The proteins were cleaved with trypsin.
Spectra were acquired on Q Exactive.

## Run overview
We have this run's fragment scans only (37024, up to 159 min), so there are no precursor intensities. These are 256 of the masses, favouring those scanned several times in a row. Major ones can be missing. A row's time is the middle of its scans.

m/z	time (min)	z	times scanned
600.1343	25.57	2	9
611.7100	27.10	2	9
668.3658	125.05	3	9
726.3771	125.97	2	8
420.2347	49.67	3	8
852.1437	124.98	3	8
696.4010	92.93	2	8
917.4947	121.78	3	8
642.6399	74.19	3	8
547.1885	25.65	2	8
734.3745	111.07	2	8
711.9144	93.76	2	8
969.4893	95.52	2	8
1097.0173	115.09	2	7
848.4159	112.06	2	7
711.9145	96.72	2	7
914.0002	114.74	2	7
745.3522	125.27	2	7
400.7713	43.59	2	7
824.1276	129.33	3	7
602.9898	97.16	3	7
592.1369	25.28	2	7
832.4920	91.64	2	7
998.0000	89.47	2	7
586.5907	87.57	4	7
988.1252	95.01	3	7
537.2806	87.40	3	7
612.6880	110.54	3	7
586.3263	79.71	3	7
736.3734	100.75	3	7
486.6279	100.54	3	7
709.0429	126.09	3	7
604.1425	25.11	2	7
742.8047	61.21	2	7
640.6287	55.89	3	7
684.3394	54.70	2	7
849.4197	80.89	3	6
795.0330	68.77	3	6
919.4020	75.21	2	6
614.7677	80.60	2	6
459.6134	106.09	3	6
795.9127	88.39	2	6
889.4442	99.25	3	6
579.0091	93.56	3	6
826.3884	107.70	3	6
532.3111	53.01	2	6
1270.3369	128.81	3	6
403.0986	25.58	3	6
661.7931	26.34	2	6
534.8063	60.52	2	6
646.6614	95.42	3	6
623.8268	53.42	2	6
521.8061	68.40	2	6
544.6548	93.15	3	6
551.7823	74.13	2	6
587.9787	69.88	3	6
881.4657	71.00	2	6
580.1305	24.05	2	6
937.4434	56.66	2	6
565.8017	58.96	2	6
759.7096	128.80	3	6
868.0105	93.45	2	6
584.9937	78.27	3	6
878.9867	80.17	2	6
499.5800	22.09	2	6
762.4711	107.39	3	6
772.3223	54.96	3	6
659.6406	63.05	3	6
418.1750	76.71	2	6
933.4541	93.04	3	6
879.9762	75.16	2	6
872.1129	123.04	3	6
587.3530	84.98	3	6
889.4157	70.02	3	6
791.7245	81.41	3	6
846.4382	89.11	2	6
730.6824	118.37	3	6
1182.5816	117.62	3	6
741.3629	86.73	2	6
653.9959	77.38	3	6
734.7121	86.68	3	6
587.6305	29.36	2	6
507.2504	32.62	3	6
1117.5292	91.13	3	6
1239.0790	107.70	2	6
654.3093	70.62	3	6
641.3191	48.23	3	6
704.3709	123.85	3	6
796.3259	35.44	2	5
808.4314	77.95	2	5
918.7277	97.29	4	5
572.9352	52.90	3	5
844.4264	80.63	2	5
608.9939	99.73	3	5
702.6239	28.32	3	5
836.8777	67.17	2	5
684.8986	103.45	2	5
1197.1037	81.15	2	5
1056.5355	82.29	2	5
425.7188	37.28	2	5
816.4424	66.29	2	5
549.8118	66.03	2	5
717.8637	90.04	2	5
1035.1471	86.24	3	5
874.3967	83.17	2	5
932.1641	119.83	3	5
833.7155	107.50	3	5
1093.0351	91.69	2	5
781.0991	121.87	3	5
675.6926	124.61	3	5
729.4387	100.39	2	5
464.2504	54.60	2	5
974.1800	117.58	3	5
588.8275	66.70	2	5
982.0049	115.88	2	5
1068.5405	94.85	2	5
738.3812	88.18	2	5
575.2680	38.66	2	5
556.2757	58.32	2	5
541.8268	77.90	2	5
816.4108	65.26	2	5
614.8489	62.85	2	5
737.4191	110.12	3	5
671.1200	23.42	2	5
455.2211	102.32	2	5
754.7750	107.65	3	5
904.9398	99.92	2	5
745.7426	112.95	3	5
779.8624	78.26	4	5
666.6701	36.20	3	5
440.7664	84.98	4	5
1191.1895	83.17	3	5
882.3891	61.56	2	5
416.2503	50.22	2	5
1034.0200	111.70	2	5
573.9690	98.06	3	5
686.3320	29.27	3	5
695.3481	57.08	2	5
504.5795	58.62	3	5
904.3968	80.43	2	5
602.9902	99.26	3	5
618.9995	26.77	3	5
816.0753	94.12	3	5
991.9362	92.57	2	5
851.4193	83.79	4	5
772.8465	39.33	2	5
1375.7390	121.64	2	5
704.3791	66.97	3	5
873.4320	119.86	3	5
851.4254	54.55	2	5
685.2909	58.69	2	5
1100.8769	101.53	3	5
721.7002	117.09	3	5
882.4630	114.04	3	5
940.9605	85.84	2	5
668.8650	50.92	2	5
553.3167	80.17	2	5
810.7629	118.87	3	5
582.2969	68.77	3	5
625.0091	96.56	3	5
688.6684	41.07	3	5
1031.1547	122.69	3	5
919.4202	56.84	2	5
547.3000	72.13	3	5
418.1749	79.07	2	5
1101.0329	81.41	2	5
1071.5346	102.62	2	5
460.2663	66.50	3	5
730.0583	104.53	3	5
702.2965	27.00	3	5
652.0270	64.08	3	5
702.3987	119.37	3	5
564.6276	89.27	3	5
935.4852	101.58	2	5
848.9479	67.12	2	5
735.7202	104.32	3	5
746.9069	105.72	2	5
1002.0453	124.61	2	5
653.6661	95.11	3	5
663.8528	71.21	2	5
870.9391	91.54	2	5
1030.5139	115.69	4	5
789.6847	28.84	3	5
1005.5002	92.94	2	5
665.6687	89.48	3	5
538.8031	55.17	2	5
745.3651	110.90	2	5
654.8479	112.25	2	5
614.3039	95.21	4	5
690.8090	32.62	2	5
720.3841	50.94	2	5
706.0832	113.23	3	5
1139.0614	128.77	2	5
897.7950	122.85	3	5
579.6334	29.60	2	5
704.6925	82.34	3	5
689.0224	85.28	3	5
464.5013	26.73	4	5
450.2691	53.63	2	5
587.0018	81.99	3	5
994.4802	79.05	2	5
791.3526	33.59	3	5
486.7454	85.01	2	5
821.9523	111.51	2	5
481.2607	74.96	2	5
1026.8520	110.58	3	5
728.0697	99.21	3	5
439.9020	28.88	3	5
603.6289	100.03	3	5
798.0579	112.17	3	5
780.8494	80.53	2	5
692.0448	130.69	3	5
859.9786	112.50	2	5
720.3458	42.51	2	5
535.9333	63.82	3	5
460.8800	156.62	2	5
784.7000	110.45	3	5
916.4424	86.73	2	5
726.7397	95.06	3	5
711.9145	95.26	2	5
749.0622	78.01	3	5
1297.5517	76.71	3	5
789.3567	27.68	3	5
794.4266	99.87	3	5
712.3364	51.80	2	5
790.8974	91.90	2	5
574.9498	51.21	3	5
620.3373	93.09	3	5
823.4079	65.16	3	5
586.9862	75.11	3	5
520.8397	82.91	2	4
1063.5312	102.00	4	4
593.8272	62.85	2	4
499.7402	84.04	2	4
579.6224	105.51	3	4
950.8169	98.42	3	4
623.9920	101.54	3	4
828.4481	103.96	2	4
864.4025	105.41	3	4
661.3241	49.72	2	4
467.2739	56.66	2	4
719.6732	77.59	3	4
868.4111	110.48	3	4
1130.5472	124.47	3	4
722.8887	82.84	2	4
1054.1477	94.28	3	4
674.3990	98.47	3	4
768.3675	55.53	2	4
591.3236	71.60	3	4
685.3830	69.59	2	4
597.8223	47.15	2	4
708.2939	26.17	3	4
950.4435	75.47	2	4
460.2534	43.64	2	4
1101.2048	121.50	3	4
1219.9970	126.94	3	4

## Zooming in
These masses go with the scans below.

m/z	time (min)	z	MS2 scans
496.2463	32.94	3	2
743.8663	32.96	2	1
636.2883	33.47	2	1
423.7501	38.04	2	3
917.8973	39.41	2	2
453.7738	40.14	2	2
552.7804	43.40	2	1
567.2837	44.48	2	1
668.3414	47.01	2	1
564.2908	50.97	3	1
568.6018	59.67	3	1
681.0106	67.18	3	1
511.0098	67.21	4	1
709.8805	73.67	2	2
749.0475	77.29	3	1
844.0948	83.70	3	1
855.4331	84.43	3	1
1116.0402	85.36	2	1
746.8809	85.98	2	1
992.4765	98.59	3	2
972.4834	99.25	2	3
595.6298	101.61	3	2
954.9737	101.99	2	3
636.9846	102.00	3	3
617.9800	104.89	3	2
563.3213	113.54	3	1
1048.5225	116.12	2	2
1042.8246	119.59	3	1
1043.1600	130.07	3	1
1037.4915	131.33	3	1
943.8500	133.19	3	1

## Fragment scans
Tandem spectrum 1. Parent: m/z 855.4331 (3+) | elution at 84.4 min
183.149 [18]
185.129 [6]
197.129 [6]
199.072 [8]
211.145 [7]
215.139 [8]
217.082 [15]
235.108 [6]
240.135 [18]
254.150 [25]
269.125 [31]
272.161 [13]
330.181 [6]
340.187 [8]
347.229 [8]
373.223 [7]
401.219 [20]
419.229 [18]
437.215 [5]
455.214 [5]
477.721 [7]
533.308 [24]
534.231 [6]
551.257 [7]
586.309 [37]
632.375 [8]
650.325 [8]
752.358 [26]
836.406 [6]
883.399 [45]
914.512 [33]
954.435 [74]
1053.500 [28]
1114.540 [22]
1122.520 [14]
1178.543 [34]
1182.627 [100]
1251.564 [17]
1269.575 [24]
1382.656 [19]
Matches: {"HGLEVSEMAVSELPGNPNAVWTVK": "strong"}
Assignments: 347.229 y3, 533.308 y4, 632.375 y5, 914.512 y8, 1182.627 y11, 437.215 b4, 752.358 b7, 883.399 b8, 954.435 b9, 477.721 b9(2+), 1053.500 b10, 1269.575 b12, 1382.656 b13, 1122.520 b11-H2O, 1251.564 b12-H2O, 183.149 LP-CO internal, 199.072 SE-H2O internal, 211.145 LP internal, 217.082 SE internal, 269.125 PGN internal, 340.187 ELP internal, 551.257 PGNPNA internal

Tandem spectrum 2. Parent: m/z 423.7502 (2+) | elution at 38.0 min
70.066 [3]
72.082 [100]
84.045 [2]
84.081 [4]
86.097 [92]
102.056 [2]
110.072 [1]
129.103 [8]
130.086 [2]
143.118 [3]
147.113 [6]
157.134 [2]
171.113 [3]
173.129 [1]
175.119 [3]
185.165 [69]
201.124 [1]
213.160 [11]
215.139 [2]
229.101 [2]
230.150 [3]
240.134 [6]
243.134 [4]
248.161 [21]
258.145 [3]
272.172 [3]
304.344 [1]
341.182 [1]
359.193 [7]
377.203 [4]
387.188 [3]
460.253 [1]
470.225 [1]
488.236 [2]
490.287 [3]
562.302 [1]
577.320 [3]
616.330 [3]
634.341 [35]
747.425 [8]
Matches: {"VLGSLETK": "very strong"}
Assignments: 147.113 y1, 248.161 y2, 377.203 y3, 490.287 y4, 577.320 y5, 634.341 y6, 747.425 y7, 213.160 b2, 129.103 y1-H2O, 130.086 y1-NH3, 230.150 y2-H2O, 359.193 y3-H2O, 616.330 y6-H2O, 185.165 a2, 143.118 LG-CO internal, 171.113 LG internal, 173.129 SL-CO internal, 201.124 SL internal, 215.139 LE-CO internal, 240.134 LGS-H2O internal, 243.134 LE internal, 258.145 LGS internal, 387.188 GSLE internal, 72.082 imm. V, 84.045 imm. E-H2O, 84.081 imm. K-NH3, 86.097 imm. L/I, 102.056 imm. E

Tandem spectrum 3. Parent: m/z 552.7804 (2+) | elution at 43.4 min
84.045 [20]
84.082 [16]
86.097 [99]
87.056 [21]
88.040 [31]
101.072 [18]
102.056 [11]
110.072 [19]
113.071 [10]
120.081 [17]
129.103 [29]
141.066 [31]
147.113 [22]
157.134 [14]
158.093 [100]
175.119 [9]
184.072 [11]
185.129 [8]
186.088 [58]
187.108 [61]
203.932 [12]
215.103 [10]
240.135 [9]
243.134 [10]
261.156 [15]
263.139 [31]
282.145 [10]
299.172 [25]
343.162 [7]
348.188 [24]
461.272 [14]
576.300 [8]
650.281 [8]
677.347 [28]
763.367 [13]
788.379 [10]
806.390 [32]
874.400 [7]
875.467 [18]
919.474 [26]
Matches: {"NALETDLSNK": "very strong"}
Assignments: 147.113 y1, 261.156 y2, 348.188 y3, 461.272 y4, 576.300 y5, 677.347 y6, 806.390 y7, 919.474 y8, 186.088 b2, 299.172 b3, 129.103 y1-H2O, 788.379 y7-H2O, 282.145 b3-NH3, 87.056 a1, 158.093 a2, 157.134 AL-CO internal, 185.129 AL internal, 243.134 LE internal, 84.045 imm. E-H2O, 84.082 imm. K-NH3, 86.097 imm. L/I, 88.040 imm. D, 102.056 imm. E

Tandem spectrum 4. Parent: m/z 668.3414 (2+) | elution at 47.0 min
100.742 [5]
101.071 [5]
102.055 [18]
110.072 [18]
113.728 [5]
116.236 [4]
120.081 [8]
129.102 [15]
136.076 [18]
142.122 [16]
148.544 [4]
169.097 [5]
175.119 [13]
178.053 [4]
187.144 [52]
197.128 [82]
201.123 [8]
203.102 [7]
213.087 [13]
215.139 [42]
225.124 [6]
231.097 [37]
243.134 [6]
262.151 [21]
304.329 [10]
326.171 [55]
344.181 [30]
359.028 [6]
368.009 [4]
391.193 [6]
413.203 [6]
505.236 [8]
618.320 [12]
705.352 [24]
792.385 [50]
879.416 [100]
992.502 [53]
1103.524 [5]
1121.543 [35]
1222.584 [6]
Matches: {"ITELSSSLNESR": "very strong"}
Assignments: 175.119 y1, 262.151 y2, 391.193 y3, 505.236 y4, 618.320 y5, 705.352 y6, 792.385 y7, 879.416 y8, 992.502 y9, 1121.543 y10, 1222.584 y11, 215.139 b2, 344.181 b3, 1103.524 y10-H2O, 197.128 b2-H2O, 326.171 b3-H2O, 187.144 a2, 201.123 LS internal, 203.102 TE-CO internal, 213.087 TE-H2O internal, 225.124 EL-H2O internal, 231.097 TE internal, 243.134 EL internal, 102.055 imm. E

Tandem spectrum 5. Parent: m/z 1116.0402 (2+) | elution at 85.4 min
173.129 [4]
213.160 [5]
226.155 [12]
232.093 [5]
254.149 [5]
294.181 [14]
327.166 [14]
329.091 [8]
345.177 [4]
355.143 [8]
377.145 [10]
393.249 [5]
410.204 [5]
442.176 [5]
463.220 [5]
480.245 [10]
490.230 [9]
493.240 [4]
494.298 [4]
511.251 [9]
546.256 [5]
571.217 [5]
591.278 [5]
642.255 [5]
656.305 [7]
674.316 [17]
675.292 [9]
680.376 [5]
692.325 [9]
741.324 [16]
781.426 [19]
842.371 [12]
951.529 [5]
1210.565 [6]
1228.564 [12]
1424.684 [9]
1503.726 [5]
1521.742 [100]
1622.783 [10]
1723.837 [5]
Matches: {"YSGSLTTPPC[Carbamidomethyl]SEAVTWTVFK": "very strong"}
Assignments: 294.181 y2, 393.249 y3, 494.298 y4, 680.376 y5, 781.426 y6, 951.529 y8, 1424.684 y12, 1521.742 y13, 1622.783 y14, 1723.837 y15, 1503.726 y13-H2O, 377.145 b4-H2O, 490.230 b5-H2O, 591.278 b6-H2O, 692.325 b7-H2O, 232.093 SGS internal, 345.177 SGSL internal, 355.143 PPC[Carbamidomethyl] internal, 442.176 PPC[Carbamidomethyl]S internal, 571.217 PPC[Carbamidomethyl]SE internal, 642.255 PPC[Carbamidomethyl]SEA internal

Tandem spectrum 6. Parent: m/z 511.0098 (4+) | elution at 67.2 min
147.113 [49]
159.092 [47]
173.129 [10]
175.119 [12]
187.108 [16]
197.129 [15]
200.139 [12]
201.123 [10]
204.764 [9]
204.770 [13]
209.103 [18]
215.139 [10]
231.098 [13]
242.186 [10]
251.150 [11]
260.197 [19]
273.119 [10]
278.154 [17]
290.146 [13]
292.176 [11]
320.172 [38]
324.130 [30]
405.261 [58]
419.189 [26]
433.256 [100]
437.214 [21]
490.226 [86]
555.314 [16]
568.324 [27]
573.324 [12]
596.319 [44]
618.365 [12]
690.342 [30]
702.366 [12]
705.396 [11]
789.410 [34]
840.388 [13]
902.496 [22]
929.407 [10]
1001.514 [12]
Matches: {"RYIYEDVDRQWEQLK": "strong"}
Assignments: 147.113 y1, 260.197 y2, 320.172 b2, 433.256 b3, 596.319 b4, 840.388 b6, 242.186 y2-H2O, 292.176 a2, 405.261 a3, 568.324 a4, 159.092 imm. W

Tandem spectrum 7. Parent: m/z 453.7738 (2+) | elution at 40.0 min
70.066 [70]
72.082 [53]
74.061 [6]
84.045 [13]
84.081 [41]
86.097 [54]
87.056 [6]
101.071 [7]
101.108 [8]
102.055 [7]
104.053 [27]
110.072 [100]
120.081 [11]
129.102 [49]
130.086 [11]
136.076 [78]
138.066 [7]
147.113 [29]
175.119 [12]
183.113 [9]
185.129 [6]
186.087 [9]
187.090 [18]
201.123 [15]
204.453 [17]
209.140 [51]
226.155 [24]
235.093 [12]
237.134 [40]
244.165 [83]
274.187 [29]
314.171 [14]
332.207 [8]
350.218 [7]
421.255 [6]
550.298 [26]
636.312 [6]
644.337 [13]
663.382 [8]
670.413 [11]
Matches: {"HVLAEIPK": "very strong"}
Assignments: 147.113 y1, 244.165 y2, 670.413 y6, 237.134 b2, 350.218 b3, 421.255 b4, 550.298 b5, 663.382 b6, 129.102 y1-H2O, 130.086 y1-NH3, 226.155 y2-H2O, 332.207 b3-H2O, 209.140 a2, 185.129 LA internal, 314.171 LAE internal, 70.066 imm. P, 72.082 imm. V, 84.045 imm. E-H2O, 84.081 imm. K-NH3, 86.097 imm. L/I, 101.108 imm. K, 102.055 imm. E, 110.072 imm. H

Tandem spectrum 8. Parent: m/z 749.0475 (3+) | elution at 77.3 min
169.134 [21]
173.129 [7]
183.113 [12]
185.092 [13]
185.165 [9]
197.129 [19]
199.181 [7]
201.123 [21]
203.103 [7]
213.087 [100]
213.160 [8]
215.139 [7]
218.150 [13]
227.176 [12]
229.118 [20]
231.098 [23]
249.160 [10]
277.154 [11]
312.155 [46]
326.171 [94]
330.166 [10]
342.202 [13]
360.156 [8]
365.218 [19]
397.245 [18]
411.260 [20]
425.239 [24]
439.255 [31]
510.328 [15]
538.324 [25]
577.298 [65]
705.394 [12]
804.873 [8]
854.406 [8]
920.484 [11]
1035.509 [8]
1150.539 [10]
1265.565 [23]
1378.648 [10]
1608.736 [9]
Matches: {"VPDLIVTEIDDDSQKPDFAK": "very strong"}
Assignments: 218.150 y2, 365.218 y3, 183.113 y3(2+), 577.298 y5, 705.394 y6, 920.484 y8, 1035.509 y9, 1150.539 y10, 1265.565 y11, 1378.648 y12, 1608.736 y14, 804.873 y14(2+), 854.406 y15(2+), 197.129 b2, 312.155 b3, 425.239 b4, 538.324 b5, 201.123 y2-NH3, 169.134 a2, 397.245 a4, 510.328 a5, 185.092 PD-CO internal, 185.165 IV-CO internal, 199.181 LI-CO internal, 203.103 TE-CO internal, 213.087 PD internal, 213.160 IV internal, 227.176 LI internal, 229.118 DL internal, 231.098 TE internal, 326.171 PDL internal, 330.166 VTE internal, 342.202 DLI internal, 360.156 PDF internal, 439.255 PDLI internal

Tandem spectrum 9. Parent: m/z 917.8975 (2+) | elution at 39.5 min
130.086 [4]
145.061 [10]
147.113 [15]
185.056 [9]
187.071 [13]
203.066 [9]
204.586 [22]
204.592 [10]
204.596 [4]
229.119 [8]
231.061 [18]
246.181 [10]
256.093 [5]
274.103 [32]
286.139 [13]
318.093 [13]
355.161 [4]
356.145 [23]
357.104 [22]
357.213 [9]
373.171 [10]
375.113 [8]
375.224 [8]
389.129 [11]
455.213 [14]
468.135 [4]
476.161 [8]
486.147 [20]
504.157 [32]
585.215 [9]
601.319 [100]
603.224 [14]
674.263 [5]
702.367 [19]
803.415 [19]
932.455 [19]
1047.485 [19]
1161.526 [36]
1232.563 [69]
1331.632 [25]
Matches: {"EDSGDVANDETTPEEVK": "moderate"}
Assignments: 147.113 y1, 246.181 y2, 375.224 y3, 601.319 y5, 702.367 y6, 803.415 y7, 932.455 y8, 1047.485 y9, 1161.526 y10, 1232.563 y11, 1331.632 y12, 389.129 b4, 504.157 b5, 603.224 b6, 674.263 b7, 130.086 y1-NH3, 357.213 y3-H2O, 486.147 b5-H2O, 585.215 b6-H2O, 476.161 a5, 145.061 SG internal, 185.056 DS-H2O internal, 203.066 DS internal, 229.119 EV internal, 286.139 DVA internal, 356.145 PEE internal, 375.113 DSGD internal, 455.213 PEEV internal

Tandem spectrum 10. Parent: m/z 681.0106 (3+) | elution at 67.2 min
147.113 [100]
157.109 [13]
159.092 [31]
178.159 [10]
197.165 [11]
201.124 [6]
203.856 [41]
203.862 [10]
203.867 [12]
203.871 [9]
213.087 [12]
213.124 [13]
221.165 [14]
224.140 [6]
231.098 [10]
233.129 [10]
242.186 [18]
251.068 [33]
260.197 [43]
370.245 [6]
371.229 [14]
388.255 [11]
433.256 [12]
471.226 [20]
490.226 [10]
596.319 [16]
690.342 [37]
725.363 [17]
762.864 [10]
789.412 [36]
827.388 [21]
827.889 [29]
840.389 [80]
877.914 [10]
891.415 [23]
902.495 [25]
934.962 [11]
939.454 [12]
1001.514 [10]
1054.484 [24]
The same neutral mass as scan 6, at another charge and at about the same time. Shared peaks include that scan's b3, b4, b6, y1 and y2.
Matches: {"RYIYEDVDRQWEQLK": "very strong"}
Assignments: 147.113 y1, 260.197 y2, 388.255 y3, 433.256 b3, 596.319 b4, 725.363 b5, 840.389 b6, 939.454 b7, 1054.484 b8, 762.864 b11(2+), 827.388 b12(2+), 891.415 b13(2+), 242.186 y2-H2O, 370.245 y3-H2O, 371.229 y3-NH3, 159.092 imm. W, 827.889 b12(2+) 13C

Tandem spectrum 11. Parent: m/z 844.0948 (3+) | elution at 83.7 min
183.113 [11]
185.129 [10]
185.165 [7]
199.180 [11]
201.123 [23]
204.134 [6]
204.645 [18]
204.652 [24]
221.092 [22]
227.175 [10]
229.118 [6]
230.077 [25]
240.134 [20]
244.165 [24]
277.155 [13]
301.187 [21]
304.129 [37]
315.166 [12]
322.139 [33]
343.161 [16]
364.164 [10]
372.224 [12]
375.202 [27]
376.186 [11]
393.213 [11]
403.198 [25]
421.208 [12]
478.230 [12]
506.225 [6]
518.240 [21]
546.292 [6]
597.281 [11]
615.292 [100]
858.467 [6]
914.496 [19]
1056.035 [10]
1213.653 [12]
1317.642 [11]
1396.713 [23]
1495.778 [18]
Matches: {"YGTVVALEIPRPVEDFEPPGC[Carbamidomethyl]GK": "strong"}
Assignments: 204.134 y2, 364.164 y3, 518.240 y5, 615.292 y6, 221.092 b2, 322.139 b3, 421.208 b4, 304.129 b3-H2O, 403.198 b4-H2O, 393.213 a4

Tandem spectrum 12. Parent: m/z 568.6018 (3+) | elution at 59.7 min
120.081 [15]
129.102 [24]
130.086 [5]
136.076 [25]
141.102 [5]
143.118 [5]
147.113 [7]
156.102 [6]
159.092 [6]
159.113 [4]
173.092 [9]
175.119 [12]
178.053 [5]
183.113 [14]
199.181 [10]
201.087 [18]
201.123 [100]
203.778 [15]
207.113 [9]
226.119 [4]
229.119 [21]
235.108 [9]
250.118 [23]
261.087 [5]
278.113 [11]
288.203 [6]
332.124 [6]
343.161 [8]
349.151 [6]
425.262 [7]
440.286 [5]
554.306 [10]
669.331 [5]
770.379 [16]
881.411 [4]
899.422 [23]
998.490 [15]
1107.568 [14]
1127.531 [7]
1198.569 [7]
Matches: {"DLNYAEVETDEHLR": "moderate"}
Assignments: 175.119 y1, 288.203 y2, 425.262 y3, 554.306 y4, 669.331 y5, 770.379 y6, 899.422 y7, 998.490 y8, 1127.531 y9, 1198.569 y10, 229.119 b2, 343.161 b3, 881.411 y7-H2O, 201.123 a2, 173.092 AE-CO internal, 201.087 AE internal, 207.113 YA-CO internal, 235.108 YA internal, 250.118 NY-CO internal, 278.113 NY internal, 349.151 NYA internal, 136.076 imm. Y

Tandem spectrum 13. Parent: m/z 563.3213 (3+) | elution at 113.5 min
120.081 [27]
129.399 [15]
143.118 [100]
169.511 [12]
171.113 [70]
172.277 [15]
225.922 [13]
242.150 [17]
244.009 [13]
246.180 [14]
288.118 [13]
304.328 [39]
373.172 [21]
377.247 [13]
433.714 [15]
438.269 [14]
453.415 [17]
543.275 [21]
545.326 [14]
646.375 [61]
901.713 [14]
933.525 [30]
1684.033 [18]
Matches: {"AVAVSDVISSITDALVK": "strong"}
Assignments: 246.180 y2, 545.326 y5, 646.375 y6, 933.525 y9, 171.113 b2, 242.150 b3, 543.275 b6, 143.118 a2, 288.118 TDA internal, 373.172 AVSD internal

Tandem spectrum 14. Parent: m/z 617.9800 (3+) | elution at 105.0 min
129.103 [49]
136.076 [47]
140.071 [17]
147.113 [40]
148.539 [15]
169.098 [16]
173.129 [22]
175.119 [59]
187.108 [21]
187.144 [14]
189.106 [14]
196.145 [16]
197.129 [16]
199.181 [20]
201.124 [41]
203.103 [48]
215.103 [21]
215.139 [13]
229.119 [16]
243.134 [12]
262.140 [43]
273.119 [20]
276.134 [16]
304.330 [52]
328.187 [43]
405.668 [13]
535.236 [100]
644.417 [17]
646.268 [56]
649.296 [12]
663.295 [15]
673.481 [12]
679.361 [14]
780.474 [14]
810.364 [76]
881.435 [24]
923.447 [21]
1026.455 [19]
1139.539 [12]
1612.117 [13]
Matches: {"VDLINSALCIFQGSEDK": "very strong"}
Assignments: 147.113 y1, 262.140 y2, 535.236 y5, 663.295 y6, 810.364 y7, 923.447 y8, 1026.455 y9, 1139.539 y10, 215.103 b2, 328.187 b3, 129.103 y1-H2O, 646.268 y6-NH3, 187.108 a2, 201.124 DL-CO internal, 229.119 DL internal, 273.119 NSA internal, 276.134 FQ internal

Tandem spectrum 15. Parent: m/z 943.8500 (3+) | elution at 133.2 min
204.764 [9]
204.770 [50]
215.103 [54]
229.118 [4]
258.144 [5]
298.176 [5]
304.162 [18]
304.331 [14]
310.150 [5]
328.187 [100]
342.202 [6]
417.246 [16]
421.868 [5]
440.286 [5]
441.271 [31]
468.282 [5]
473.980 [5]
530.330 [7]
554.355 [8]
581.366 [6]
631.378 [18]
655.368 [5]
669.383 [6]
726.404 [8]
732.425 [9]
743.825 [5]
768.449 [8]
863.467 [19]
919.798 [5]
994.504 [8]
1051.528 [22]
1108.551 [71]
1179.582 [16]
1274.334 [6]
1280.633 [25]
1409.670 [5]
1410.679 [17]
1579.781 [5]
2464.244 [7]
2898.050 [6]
Matches: {"DVLLLDVAPLSLGIETAGGMMTTLIER as its M+1 isotope": "strong"}
Assignments: 304.162 y2, 417.246 y3, 530.330 y4, 631.378 y5, 732.425 y6, 863.467 y7, 994.504 y8, 1051.528 y9, 1108.551 y10, 1179.582 y11, 1280.633 y12, 1409.670 y13, 1579.781 y15, 215.103 b2, 328.187 b3, 441.271 b4, 554.355 b5, 669.383 b6, 768.449 b7, 229.118 LD internal, 258.144 SLG internal, 298.176 PLS internal, 342.202 LLD internal, 468.282 PLSLG internal, 581.366 PLSLGI internal, 1410.679 y13 13C

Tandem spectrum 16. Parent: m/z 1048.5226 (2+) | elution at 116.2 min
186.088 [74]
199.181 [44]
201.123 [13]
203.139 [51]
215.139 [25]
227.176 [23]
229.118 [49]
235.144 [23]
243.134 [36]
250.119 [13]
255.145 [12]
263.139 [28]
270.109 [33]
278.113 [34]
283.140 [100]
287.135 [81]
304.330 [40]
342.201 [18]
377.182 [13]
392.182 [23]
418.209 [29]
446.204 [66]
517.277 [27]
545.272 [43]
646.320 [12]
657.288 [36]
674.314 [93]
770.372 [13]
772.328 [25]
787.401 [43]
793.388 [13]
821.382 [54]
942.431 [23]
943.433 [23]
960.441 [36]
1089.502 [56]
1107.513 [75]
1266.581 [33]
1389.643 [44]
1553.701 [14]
Matches: {"GQTPDGSFGLFPANYVELIA": "strong"}
Assignments: 203.139 y2, 186.088 b2, 287.135 b3, 960.441 b10, 1107.513 b11, 1389.643 b14, 270.109 b3-NH3, 772.328 b8-H2O, 942.431 b10-H2O, 1089.502 b11-H2O, 283.140 PAN internal, 342.201 VEL internal, 377.182 NYV internal, 392.182 YVE internal, 446.204 PANY internal, 545.272 PANYV internal, 674.314 PANYVE internal, 943.433 b10-H2O 13C

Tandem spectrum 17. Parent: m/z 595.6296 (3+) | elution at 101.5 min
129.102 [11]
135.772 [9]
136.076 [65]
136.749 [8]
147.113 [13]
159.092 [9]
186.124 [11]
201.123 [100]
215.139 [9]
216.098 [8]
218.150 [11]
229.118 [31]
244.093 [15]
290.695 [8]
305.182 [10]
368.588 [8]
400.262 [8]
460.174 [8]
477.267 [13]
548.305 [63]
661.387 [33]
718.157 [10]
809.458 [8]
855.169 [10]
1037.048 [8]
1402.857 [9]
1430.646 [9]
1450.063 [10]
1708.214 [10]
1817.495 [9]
Matches: {"DINEEVYNFLATASAK": "strong"}
Assignments: 147.113 y1, 218.150 y2, 305.182 y3, 477.267 y5, 548.305 y6, 661.387 y7, 229.118 b2, 129.102 y1-H2O, 201.123 a2, 216.098 NE-CO internal, 244.093 NE internal, 136.076 imm. Y

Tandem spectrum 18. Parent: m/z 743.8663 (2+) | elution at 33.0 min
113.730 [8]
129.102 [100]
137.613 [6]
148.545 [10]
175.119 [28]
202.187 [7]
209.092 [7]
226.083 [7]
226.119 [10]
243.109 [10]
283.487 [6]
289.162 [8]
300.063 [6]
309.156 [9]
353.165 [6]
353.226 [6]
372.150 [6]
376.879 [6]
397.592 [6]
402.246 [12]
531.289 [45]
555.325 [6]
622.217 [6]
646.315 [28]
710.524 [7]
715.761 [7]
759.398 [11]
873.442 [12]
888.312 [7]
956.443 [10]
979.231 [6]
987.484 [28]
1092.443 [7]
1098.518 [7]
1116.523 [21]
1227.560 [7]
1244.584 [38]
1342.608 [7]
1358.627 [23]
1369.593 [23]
Matches: {"KNQENNLDEINR": "very strong"}
Assignments: 175.119 y1, 289.162 y2, 402.246 y3, 531.289 y4, 646.315 y5, 759.398 y6, 873.442 y7, 987.484 y8, 1116.523 y9, 1244.584 y10, 1358.627 y11, 956.443 b8, 1098.518 y9-H2O, 1227.560 y10-NH3, 226.119 b2-NH3, 243.109 NQ internal, 372.150 NQE internal

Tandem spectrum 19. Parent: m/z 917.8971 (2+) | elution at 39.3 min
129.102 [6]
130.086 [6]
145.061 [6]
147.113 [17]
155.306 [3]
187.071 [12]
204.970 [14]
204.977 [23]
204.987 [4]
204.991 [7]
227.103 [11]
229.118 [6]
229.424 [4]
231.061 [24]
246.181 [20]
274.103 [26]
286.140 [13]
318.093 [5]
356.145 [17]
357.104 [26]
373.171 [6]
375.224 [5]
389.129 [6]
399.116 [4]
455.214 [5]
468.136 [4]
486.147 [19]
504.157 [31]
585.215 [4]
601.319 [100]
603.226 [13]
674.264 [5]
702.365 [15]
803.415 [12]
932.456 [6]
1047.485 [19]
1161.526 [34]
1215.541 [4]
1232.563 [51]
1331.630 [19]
Matches: {"EDSGDVANDETTPEEVK": "moderate"}
Assignments: 147.113 y1, 246.181 y2, 375.224 y3, 601.319 y5, 702.365 y6, 803.415 y7, 932.456 y8, 1047.485 y9, 1161.526 y10, 1232.563 y11, 1331.630 y12, 389.129 b4, 504.157 b5, 603.226 b6, 674.264 b7, 129.102 y1-H2O, 130.086 y1-NH3, 1215.541 y11-NH3, 486.147 b5-H2O, 585.215 b6-H2O, 145.061 SG internal, 227.103 PE internal, 229.118 EV internal, 286.140 DVA internal, 356.145 PEE internal, 455.214 PEEV internal

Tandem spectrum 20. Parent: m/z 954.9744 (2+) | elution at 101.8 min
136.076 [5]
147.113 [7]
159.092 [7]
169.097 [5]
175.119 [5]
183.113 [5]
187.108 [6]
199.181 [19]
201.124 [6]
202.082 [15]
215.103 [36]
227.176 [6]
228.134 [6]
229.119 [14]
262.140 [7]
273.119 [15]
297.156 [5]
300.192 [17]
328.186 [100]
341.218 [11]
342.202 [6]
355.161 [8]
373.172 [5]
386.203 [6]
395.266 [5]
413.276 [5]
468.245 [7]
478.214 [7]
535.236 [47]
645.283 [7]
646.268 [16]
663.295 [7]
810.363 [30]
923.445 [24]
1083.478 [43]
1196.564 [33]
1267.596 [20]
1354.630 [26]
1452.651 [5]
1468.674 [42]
Relative to scan 14, this peptide measures about 57.02 Da heavier. Recurring here: that scan's b2, b3, y1, y2, y5, y6, y7 and y8. Moved by the same mass: scan 14's y9 to 1083.478, y10 to 1196.564.
Matches: {"VDLINSALC[Carbamidomethyl]IFQGSEDK": "very strong"}
Assignments: 147.113 y1, 262.140 y2, 478.214 y4, 535.236 y5, 663.295 y6, 810.363 y7, 923.445 y8, 1083.478 y9, 1196.564 y10, 1267.596 y11, 1354.630 y12, 1468.674 y13, 215.103 b2, 328.186 b3, 373.172 y3-H2O, 645.283 y6-H2O, 646.268 y6-NH3, 187.108 a2, 300.192 a3, 199.181 LI-CO internal, 201.124 DL-CO internal, 202.082 NS internal, 227.176 LI internal, 228.134 IN internal, 229.119 DL internal, 273.119 NSA internal, 341.218 LIN internal, 342.202 DLI internal, 386.203 INSA internal

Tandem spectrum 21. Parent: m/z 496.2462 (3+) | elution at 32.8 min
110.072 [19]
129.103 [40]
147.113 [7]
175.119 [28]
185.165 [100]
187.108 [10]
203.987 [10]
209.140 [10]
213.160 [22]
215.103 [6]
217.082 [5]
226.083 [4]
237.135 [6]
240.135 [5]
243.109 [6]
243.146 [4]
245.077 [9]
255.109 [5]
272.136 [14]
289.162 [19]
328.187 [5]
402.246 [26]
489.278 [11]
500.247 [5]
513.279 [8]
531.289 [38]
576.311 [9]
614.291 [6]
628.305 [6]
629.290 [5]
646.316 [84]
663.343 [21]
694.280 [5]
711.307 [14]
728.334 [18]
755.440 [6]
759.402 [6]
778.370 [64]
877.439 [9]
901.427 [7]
The same neutral mass as scan 18, at another charge and at about the same time. The peaks in common include that scan's y1, y2, y3, y4, y5 and y6.
Matches: {"KNQENNLDEINR": "very strong"}
Assignments: 175.119 y1, 289.162 y2, 402.246 y3, 531.289 y4, 646.316 y5, 759.402 y6, 243.146 b2, 500.247 b4, 614.291 b5, 728.334 b6, 272.136 y2-NH3, 513.279 y4-H2O, 628.305 y5-H2O, 629.290 y5-NH3, 711.307 b6-NH3, 217.082 DE-CO internal, 243.109 NQ internal, 245.077 DE internal

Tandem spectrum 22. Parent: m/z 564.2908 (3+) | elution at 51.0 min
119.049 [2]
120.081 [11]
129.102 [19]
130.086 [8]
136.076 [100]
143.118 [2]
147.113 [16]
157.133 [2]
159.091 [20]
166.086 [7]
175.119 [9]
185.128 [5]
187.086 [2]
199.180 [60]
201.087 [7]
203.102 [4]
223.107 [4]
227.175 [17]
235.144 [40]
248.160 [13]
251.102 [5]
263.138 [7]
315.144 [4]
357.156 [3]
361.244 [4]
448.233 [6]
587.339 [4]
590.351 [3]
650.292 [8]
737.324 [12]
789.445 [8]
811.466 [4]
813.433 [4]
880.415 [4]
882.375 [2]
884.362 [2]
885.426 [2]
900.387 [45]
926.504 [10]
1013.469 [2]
Matches: {"VYSTWQHAQQTLTK": "very strong"}
Assignments: 147.113 y1, 248.160 y2, 361.244 y3, 590.351 y5, 789.445 y7, 926.504 y8, 263.138 b2, 129.102 y1-H2O, 130.086 y1-NH3, 235.144 a2, 223.107 YS-CO internal, 251.102 YS internal, 315.144 WQ internal, 136.076 imm. Y, 159.091 imm. W

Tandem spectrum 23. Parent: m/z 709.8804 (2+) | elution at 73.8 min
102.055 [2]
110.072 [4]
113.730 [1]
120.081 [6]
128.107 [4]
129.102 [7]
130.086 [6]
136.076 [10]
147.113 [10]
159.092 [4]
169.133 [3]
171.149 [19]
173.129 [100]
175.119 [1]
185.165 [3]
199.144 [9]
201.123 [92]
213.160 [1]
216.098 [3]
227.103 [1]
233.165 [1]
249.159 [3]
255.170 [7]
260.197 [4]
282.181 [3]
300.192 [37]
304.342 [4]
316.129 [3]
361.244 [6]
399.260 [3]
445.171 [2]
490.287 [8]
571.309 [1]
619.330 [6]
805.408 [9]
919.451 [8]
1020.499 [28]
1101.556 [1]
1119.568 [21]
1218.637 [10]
Matches: {"SIVVTNWEETIK": "very strong"}
Assignments: 147.113 y1, 260.197 y2, 361.244 y3, 490.287 y4, 619.330 y5, 805.408 y6, 919.451 y7, 1020.499 y8, 1119.568 y9, 1218.637 y10, 201.123 b2, 300.192 b3, 399.260 b4, 129.102 y1-H2O, 130.086 y1-NH3, 1101.556 y9-H2O, 282.181 b3-H2O, 173.129 a2, 171.149 VV-CO internal, 185.165 IV-CO internal, 199.144 VV internal, 213.160 IV internal, 216.098 TN internal, 316.129 WE internal, 445.171 WEE internal, 102.055 imm. E, 159.092 imm. W

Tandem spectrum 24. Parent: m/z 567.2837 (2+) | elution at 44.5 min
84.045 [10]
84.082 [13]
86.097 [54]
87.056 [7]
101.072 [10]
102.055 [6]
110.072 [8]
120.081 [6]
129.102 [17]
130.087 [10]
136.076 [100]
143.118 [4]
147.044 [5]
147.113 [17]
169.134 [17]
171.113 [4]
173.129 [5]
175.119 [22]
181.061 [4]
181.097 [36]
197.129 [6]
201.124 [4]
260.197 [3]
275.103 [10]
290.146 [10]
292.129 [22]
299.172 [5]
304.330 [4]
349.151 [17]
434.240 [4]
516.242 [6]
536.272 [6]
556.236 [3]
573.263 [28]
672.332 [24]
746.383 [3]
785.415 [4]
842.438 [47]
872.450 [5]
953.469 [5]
Matches: {"YQGLVGPEDR": "very strong"}
Assignments: 175.119 y1, 290.146 y2, 516.242 y4, 573.263 y5, 672.332 y6, 785.415 y7, 842.438 y8, 292.129 b2, 349.151 b3, 556.236 y5-NH3, 953.469 y9-NH3, 275.103 b2-NH3, 143.118 GL-CO internal, 171.113 GL internal, 299.172 QGL internal, 84.045 imm. E-H2O, 86.097 imm. L/I, 101.072 imm. Q, 102.055 imm. E, 136.076 imm. Y

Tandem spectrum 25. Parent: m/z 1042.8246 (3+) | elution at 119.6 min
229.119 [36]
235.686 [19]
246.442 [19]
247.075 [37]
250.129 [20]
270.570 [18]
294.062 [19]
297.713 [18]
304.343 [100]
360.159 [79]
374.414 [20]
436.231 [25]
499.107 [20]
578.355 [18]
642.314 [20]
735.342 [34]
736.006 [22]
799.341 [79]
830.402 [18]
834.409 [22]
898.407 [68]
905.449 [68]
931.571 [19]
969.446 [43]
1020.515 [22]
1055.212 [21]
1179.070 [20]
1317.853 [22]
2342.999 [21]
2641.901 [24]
Matches: {"MDLIDLEDEQIDAEVLDSLAVSM[Oxidation]ENFR": "strong"}
Assignments: 436.231 y3, 799.341 y6, 898.407 y7, 969.446 y8, 247.075 b2, 360.159 b3, 830.402 b7, 735.342 y6-CH4SO, 834.409 y7-CH4SO, 905.449 y8-CH4SO

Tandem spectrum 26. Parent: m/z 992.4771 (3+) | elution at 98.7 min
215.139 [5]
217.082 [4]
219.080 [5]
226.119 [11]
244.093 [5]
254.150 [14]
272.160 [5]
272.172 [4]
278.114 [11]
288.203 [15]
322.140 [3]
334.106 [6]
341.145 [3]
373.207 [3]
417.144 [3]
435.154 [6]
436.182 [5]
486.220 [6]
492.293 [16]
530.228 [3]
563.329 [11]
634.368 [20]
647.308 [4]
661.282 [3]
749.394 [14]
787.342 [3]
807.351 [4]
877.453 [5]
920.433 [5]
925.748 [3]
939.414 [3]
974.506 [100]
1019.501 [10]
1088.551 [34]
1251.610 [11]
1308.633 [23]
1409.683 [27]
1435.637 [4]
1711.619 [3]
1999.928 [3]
Matches: {"ASLYNEELVSMDTITGYNPQDAAGFIR": "very strong"}
Assignments: 288.203 y2, 492.293 y4, 563.329 y5, 634.368 y6, 749.394 y7, 877.453 y8, 974.506 y9, 1088.551 y10, 1251.610 y11, 1308.633 y12, 1409.683 y13, 272.160 b3, 807.351 b7, 920.433 b8, 1019.501 b9, 254.150 b3-H2O, 661.282 b6-NH3, 1435.637 b13-H2O, 215.139 TI internal, 217.082 DT internal, 219.080 SM internal, 226.119 PQ internal, 244.093 NE internal, 278.114 YN internal, 322.140 TGY internal, 334.106 SMD internal, 341.145 PQD internal, 373.207 TITG internal, 435.154 SMDT internal, 436.182 TGYN internal, 486.220 NEEL internal

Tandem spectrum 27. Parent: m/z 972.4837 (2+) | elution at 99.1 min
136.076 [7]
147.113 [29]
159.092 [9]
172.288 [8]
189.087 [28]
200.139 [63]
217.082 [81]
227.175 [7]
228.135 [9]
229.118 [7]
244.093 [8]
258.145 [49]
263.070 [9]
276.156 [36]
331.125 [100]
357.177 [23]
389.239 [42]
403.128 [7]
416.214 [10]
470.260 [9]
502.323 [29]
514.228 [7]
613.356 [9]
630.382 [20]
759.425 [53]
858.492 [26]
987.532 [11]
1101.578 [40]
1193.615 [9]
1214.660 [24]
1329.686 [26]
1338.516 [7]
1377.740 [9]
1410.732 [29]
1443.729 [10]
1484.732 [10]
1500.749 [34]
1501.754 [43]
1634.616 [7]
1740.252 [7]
Matches: {"SENLGNDLNEVEQLLEK": "very strong"}
Assignments: 147.113 y1, 276.156 y2, 389.239 y3, 502.323 y4, 630.382 y5, 759.425 y6, 858.492 y7, 987.532 y8, 1101.578 y9, 1214.660 y10, 1329.686 y11, 1443.729 y12, 1500.749 y13, 217.082 b2, 331.125 b3, 258.145 y2-H2O, 613.356 y5-NH3, 189.087 a2, 200.139 NL-CO internal, 227.175 LL internal, 228.135 NL internal, 229.118 DL internal, 244.093 EN internal, 357.177 ENL internal, 470.260 VEQL internal, 1501.754 y13 13C

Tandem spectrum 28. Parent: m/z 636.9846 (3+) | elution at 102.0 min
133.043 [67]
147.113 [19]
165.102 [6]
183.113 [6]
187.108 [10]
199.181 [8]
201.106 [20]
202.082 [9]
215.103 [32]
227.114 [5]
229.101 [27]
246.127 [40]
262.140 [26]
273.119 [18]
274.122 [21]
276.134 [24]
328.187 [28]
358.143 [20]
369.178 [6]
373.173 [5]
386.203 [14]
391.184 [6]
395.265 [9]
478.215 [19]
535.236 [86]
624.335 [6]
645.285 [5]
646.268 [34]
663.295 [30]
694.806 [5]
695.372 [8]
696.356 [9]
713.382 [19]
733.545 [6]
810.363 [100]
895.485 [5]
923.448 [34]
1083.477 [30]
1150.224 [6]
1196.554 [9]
The same neutral mass as scan 20, in a different charge state and at about the same time. Shared peaks include that scan's y2, y4, y5, y6, y7, y8, y9 and y10.
Matches: {"VDLINSALC[Carbamidomethyl]IFQGSEDK": "very strong"}
Assignments: 147.113 y1, 262.140 y2, 391.184 y3, 478.215 y4, 535.236 y5, 663.295 y6, 810.363 y7, 923.448 y8, 1083.477 y9, 1196.554 y10, 215.103 b2, 328.187 b3, 713.382 b7, 373.173 y3-H2O, 645.285 y6-H2O, 646.268 y6-NH3, 624.335 b6-H2O, 695.372 b7-H2O, 696.356 b7-NH3, 187.108 a2, 202.082 NS internal, 246.127 LC[Carbamidomethyl]-CO internal, 273.119 NSA internal, 274.122 LC[Carbamidomethyl] internal, 276.134 FQ internal, 386.203 INSA internal, 133.043 imm. C(cam)

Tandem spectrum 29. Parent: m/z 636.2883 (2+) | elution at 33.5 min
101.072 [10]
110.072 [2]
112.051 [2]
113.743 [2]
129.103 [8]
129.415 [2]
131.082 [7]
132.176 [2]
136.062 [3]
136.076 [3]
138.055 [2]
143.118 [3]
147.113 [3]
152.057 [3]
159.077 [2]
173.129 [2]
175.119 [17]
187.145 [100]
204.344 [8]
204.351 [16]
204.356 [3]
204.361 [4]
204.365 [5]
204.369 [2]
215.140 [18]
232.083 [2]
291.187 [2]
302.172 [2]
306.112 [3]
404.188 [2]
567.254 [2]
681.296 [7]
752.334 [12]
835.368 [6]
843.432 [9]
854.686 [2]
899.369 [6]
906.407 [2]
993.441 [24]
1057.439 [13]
Matches: {"TISAM[Oxidation]ANYNDR": "very strong"}
Assignments: 175.119 y1, 404.188 y3, 567.254 y4, 681.296 y5, 752.334 y6, 899.369 y7, 1057.439 y9, 215.140 b2, 302.172 b3, 835.368 y7-CH4SO, 906.407 y8-CH4SO, 993.441 y9-CH4SO, 187.145 a2, 131.082 SA-CO internal, 159.077 SA internal, 306.112 SAM[Oxidation] internal, 136.076 imm. Y

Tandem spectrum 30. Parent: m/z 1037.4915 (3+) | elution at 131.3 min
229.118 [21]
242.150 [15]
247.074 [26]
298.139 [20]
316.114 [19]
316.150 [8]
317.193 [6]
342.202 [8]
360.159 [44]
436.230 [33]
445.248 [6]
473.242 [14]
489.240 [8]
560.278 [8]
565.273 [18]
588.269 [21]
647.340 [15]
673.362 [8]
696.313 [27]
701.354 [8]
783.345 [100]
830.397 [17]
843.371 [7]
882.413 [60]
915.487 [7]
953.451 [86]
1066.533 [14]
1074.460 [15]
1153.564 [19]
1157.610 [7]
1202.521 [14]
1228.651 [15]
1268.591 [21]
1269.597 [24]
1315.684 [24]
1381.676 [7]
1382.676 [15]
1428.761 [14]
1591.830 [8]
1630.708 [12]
Relative to scan 25, the neutral mass is about 16.00 Da lighter. The peaks in common include scan 25's b2, b3, b7 and y3. Shifted by that mass: that scan's y6 to 783.345, y7 to 882.413, y8 to 953.451.
Matches: {"MDLIDLEDEQIDAEVLDSLAVSMENFR": "very strong"}
Assignments: 436.230 y3, 565.273 y4, 696.313 y5, 783.345 y6, 882.413 y7, 953.451 y8, 1066.533 y9, 1153.564 y10, 1268.591 y11, 1381.676 y12, 247.074 b2, 360.159 b3, 473.242 b4, 588.269 b5, 701.354 b6, 830.397 b7, 1074.460 b9, 1202.521 b10, 1630.708 b14, 445.248 a4, 560.278 a5, 673.362 a6, 229.118 DL internal, 242.150 QI internal, 298.139 LDS-H2O internal, 316.114 DAE internal, 316.150 LDS internal, 342.202 DLI internal, 1269.597 y11 13C

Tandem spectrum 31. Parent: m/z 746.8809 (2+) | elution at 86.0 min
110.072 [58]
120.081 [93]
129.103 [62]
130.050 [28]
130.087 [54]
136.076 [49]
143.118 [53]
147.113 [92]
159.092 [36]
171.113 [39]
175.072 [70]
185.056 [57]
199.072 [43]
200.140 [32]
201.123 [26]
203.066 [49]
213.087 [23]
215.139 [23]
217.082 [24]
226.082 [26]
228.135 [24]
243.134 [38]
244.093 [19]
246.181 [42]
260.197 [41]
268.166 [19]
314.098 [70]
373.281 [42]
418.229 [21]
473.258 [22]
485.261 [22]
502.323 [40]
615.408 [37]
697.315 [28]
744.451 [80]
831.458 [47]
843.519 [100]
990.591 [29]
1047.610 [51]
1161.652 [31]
Matches: {"DSENGFVEIELLK": "very strong"}
Assignments: 147.113 y1, 260.197 y2, 373.281 y3, 502.323 y4, 615.408 y5, 744.451 y6, 843.519 y7, 990.591 y8, 1047.610 y9, 1161.652 y10, 203.066 b2, 129.103 y1-H2O, 130.087 y1-NH3, 185.056 b2-H2O, 314.098 b3-H2O, 175.072 a2, 199.072 SE-H2O internal, 215.139 EI-CO internal, 217.082 SE internal, 226.082 EN-H2O internal, 243.134 EI internal, 244.093 EN internal, 485.261 EIEL internal, 120.081 imm. F

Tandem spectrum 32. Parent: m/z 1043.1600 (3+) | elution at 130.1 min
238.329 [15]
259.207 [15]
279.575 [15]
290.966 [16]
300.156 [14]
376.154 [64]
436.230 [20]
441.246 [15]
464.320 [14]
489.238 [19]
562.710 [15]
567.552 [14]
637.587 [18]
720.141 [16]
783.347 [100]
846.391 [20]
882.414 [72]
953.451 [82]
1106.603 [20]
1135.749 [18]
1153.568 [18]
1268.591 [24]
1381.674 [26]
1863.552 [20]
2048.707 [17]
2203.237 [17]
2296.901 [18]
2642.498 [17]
Matches: {"M[Oxidation]DLIDLEDEQIDAEVLDSLAVSMENFR as its M+1 isotope": "strong"}
Assignments: 436.230 y3, 783.347 y6, 882.414 y7, 953.451 y8, 1153.568 y10, 1268.591 y11, 1381.674 y12, 376.154 b3, 489.238 b4, 846.391 b7, 300.156 IDA internal

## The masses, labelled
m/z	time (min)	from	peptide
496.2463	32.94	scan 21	KNQENNLDEINR
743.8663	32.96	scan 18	KNQENNLDEINR
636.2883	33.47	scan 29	TISAM[Oxidation]ANYNDR
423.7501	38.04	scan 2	VLGSLETK
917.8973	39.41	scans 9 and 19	EDSGDVANDETTPEEVK (uncertain)
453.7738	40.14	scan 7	HVLAEIPK
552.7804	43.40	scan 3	NALETDLSNK
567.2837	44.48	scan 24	YQGLVGPEDR
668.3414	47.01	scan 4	ITELSSSLNESR
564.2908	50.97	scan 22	VYSTWQHAQQTLTK
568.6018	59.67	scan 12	DLNYAEVETDEHLR (uncertain)
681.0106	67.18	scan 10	RYIYEDVDRQWEQLK
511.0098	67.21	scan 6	RYIYEDVDRQWEQLK
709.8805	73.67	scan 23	SIVVTNWEETIK
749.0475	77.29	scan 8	VPDLIVTEIDDDSQKPDFAK
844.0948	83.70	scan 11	YGTVVALEIPRPVEDFEPPGC[Carbamidomethyl]GK
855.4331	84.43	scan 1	HGLEVSEMAVSELPGNPNAVWTVK
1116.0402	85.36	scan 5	YSGSLTTPPC[Carbamidomethyl]SEAVTWTVFK
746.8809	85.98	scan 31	DSENGFVEIELLK
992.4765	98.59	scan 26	ASLYNEELVSMDTITGYNPQDAAGFIR
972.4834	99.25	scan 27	SENLGNDLNEVEQLLEK
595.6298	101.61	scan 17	DINEEVYNFLATASAK
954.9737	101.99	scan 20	VDLINSALC[Carbamidomethyl]IFQGSEDK
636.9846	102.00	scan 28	VDLINSALC[Carbamidomethyl]IFQGSEDK
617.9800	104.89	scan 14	VDLINSALCIFQGSEDK
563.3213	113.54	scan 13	AVAVSDVISSITDALVK
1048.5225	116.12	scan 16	GQTPDGSFGLFPANYVELIA
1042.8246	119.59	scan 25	MDLIDLEDEQIDAEVLDSLAVSM[Oxidation]ENFR
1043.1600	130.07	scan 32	M[Oxidation]DLIDLEDEQIDAEVLDSLAVSMENFR as its M+1 isotope
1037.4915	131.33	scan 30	MDLIDLEDEQIDAEVLDSLAVSMENFR
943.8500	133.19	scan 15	DVLLLDVAPLSLGIETAGGMMTTLIER as its M+1 isotope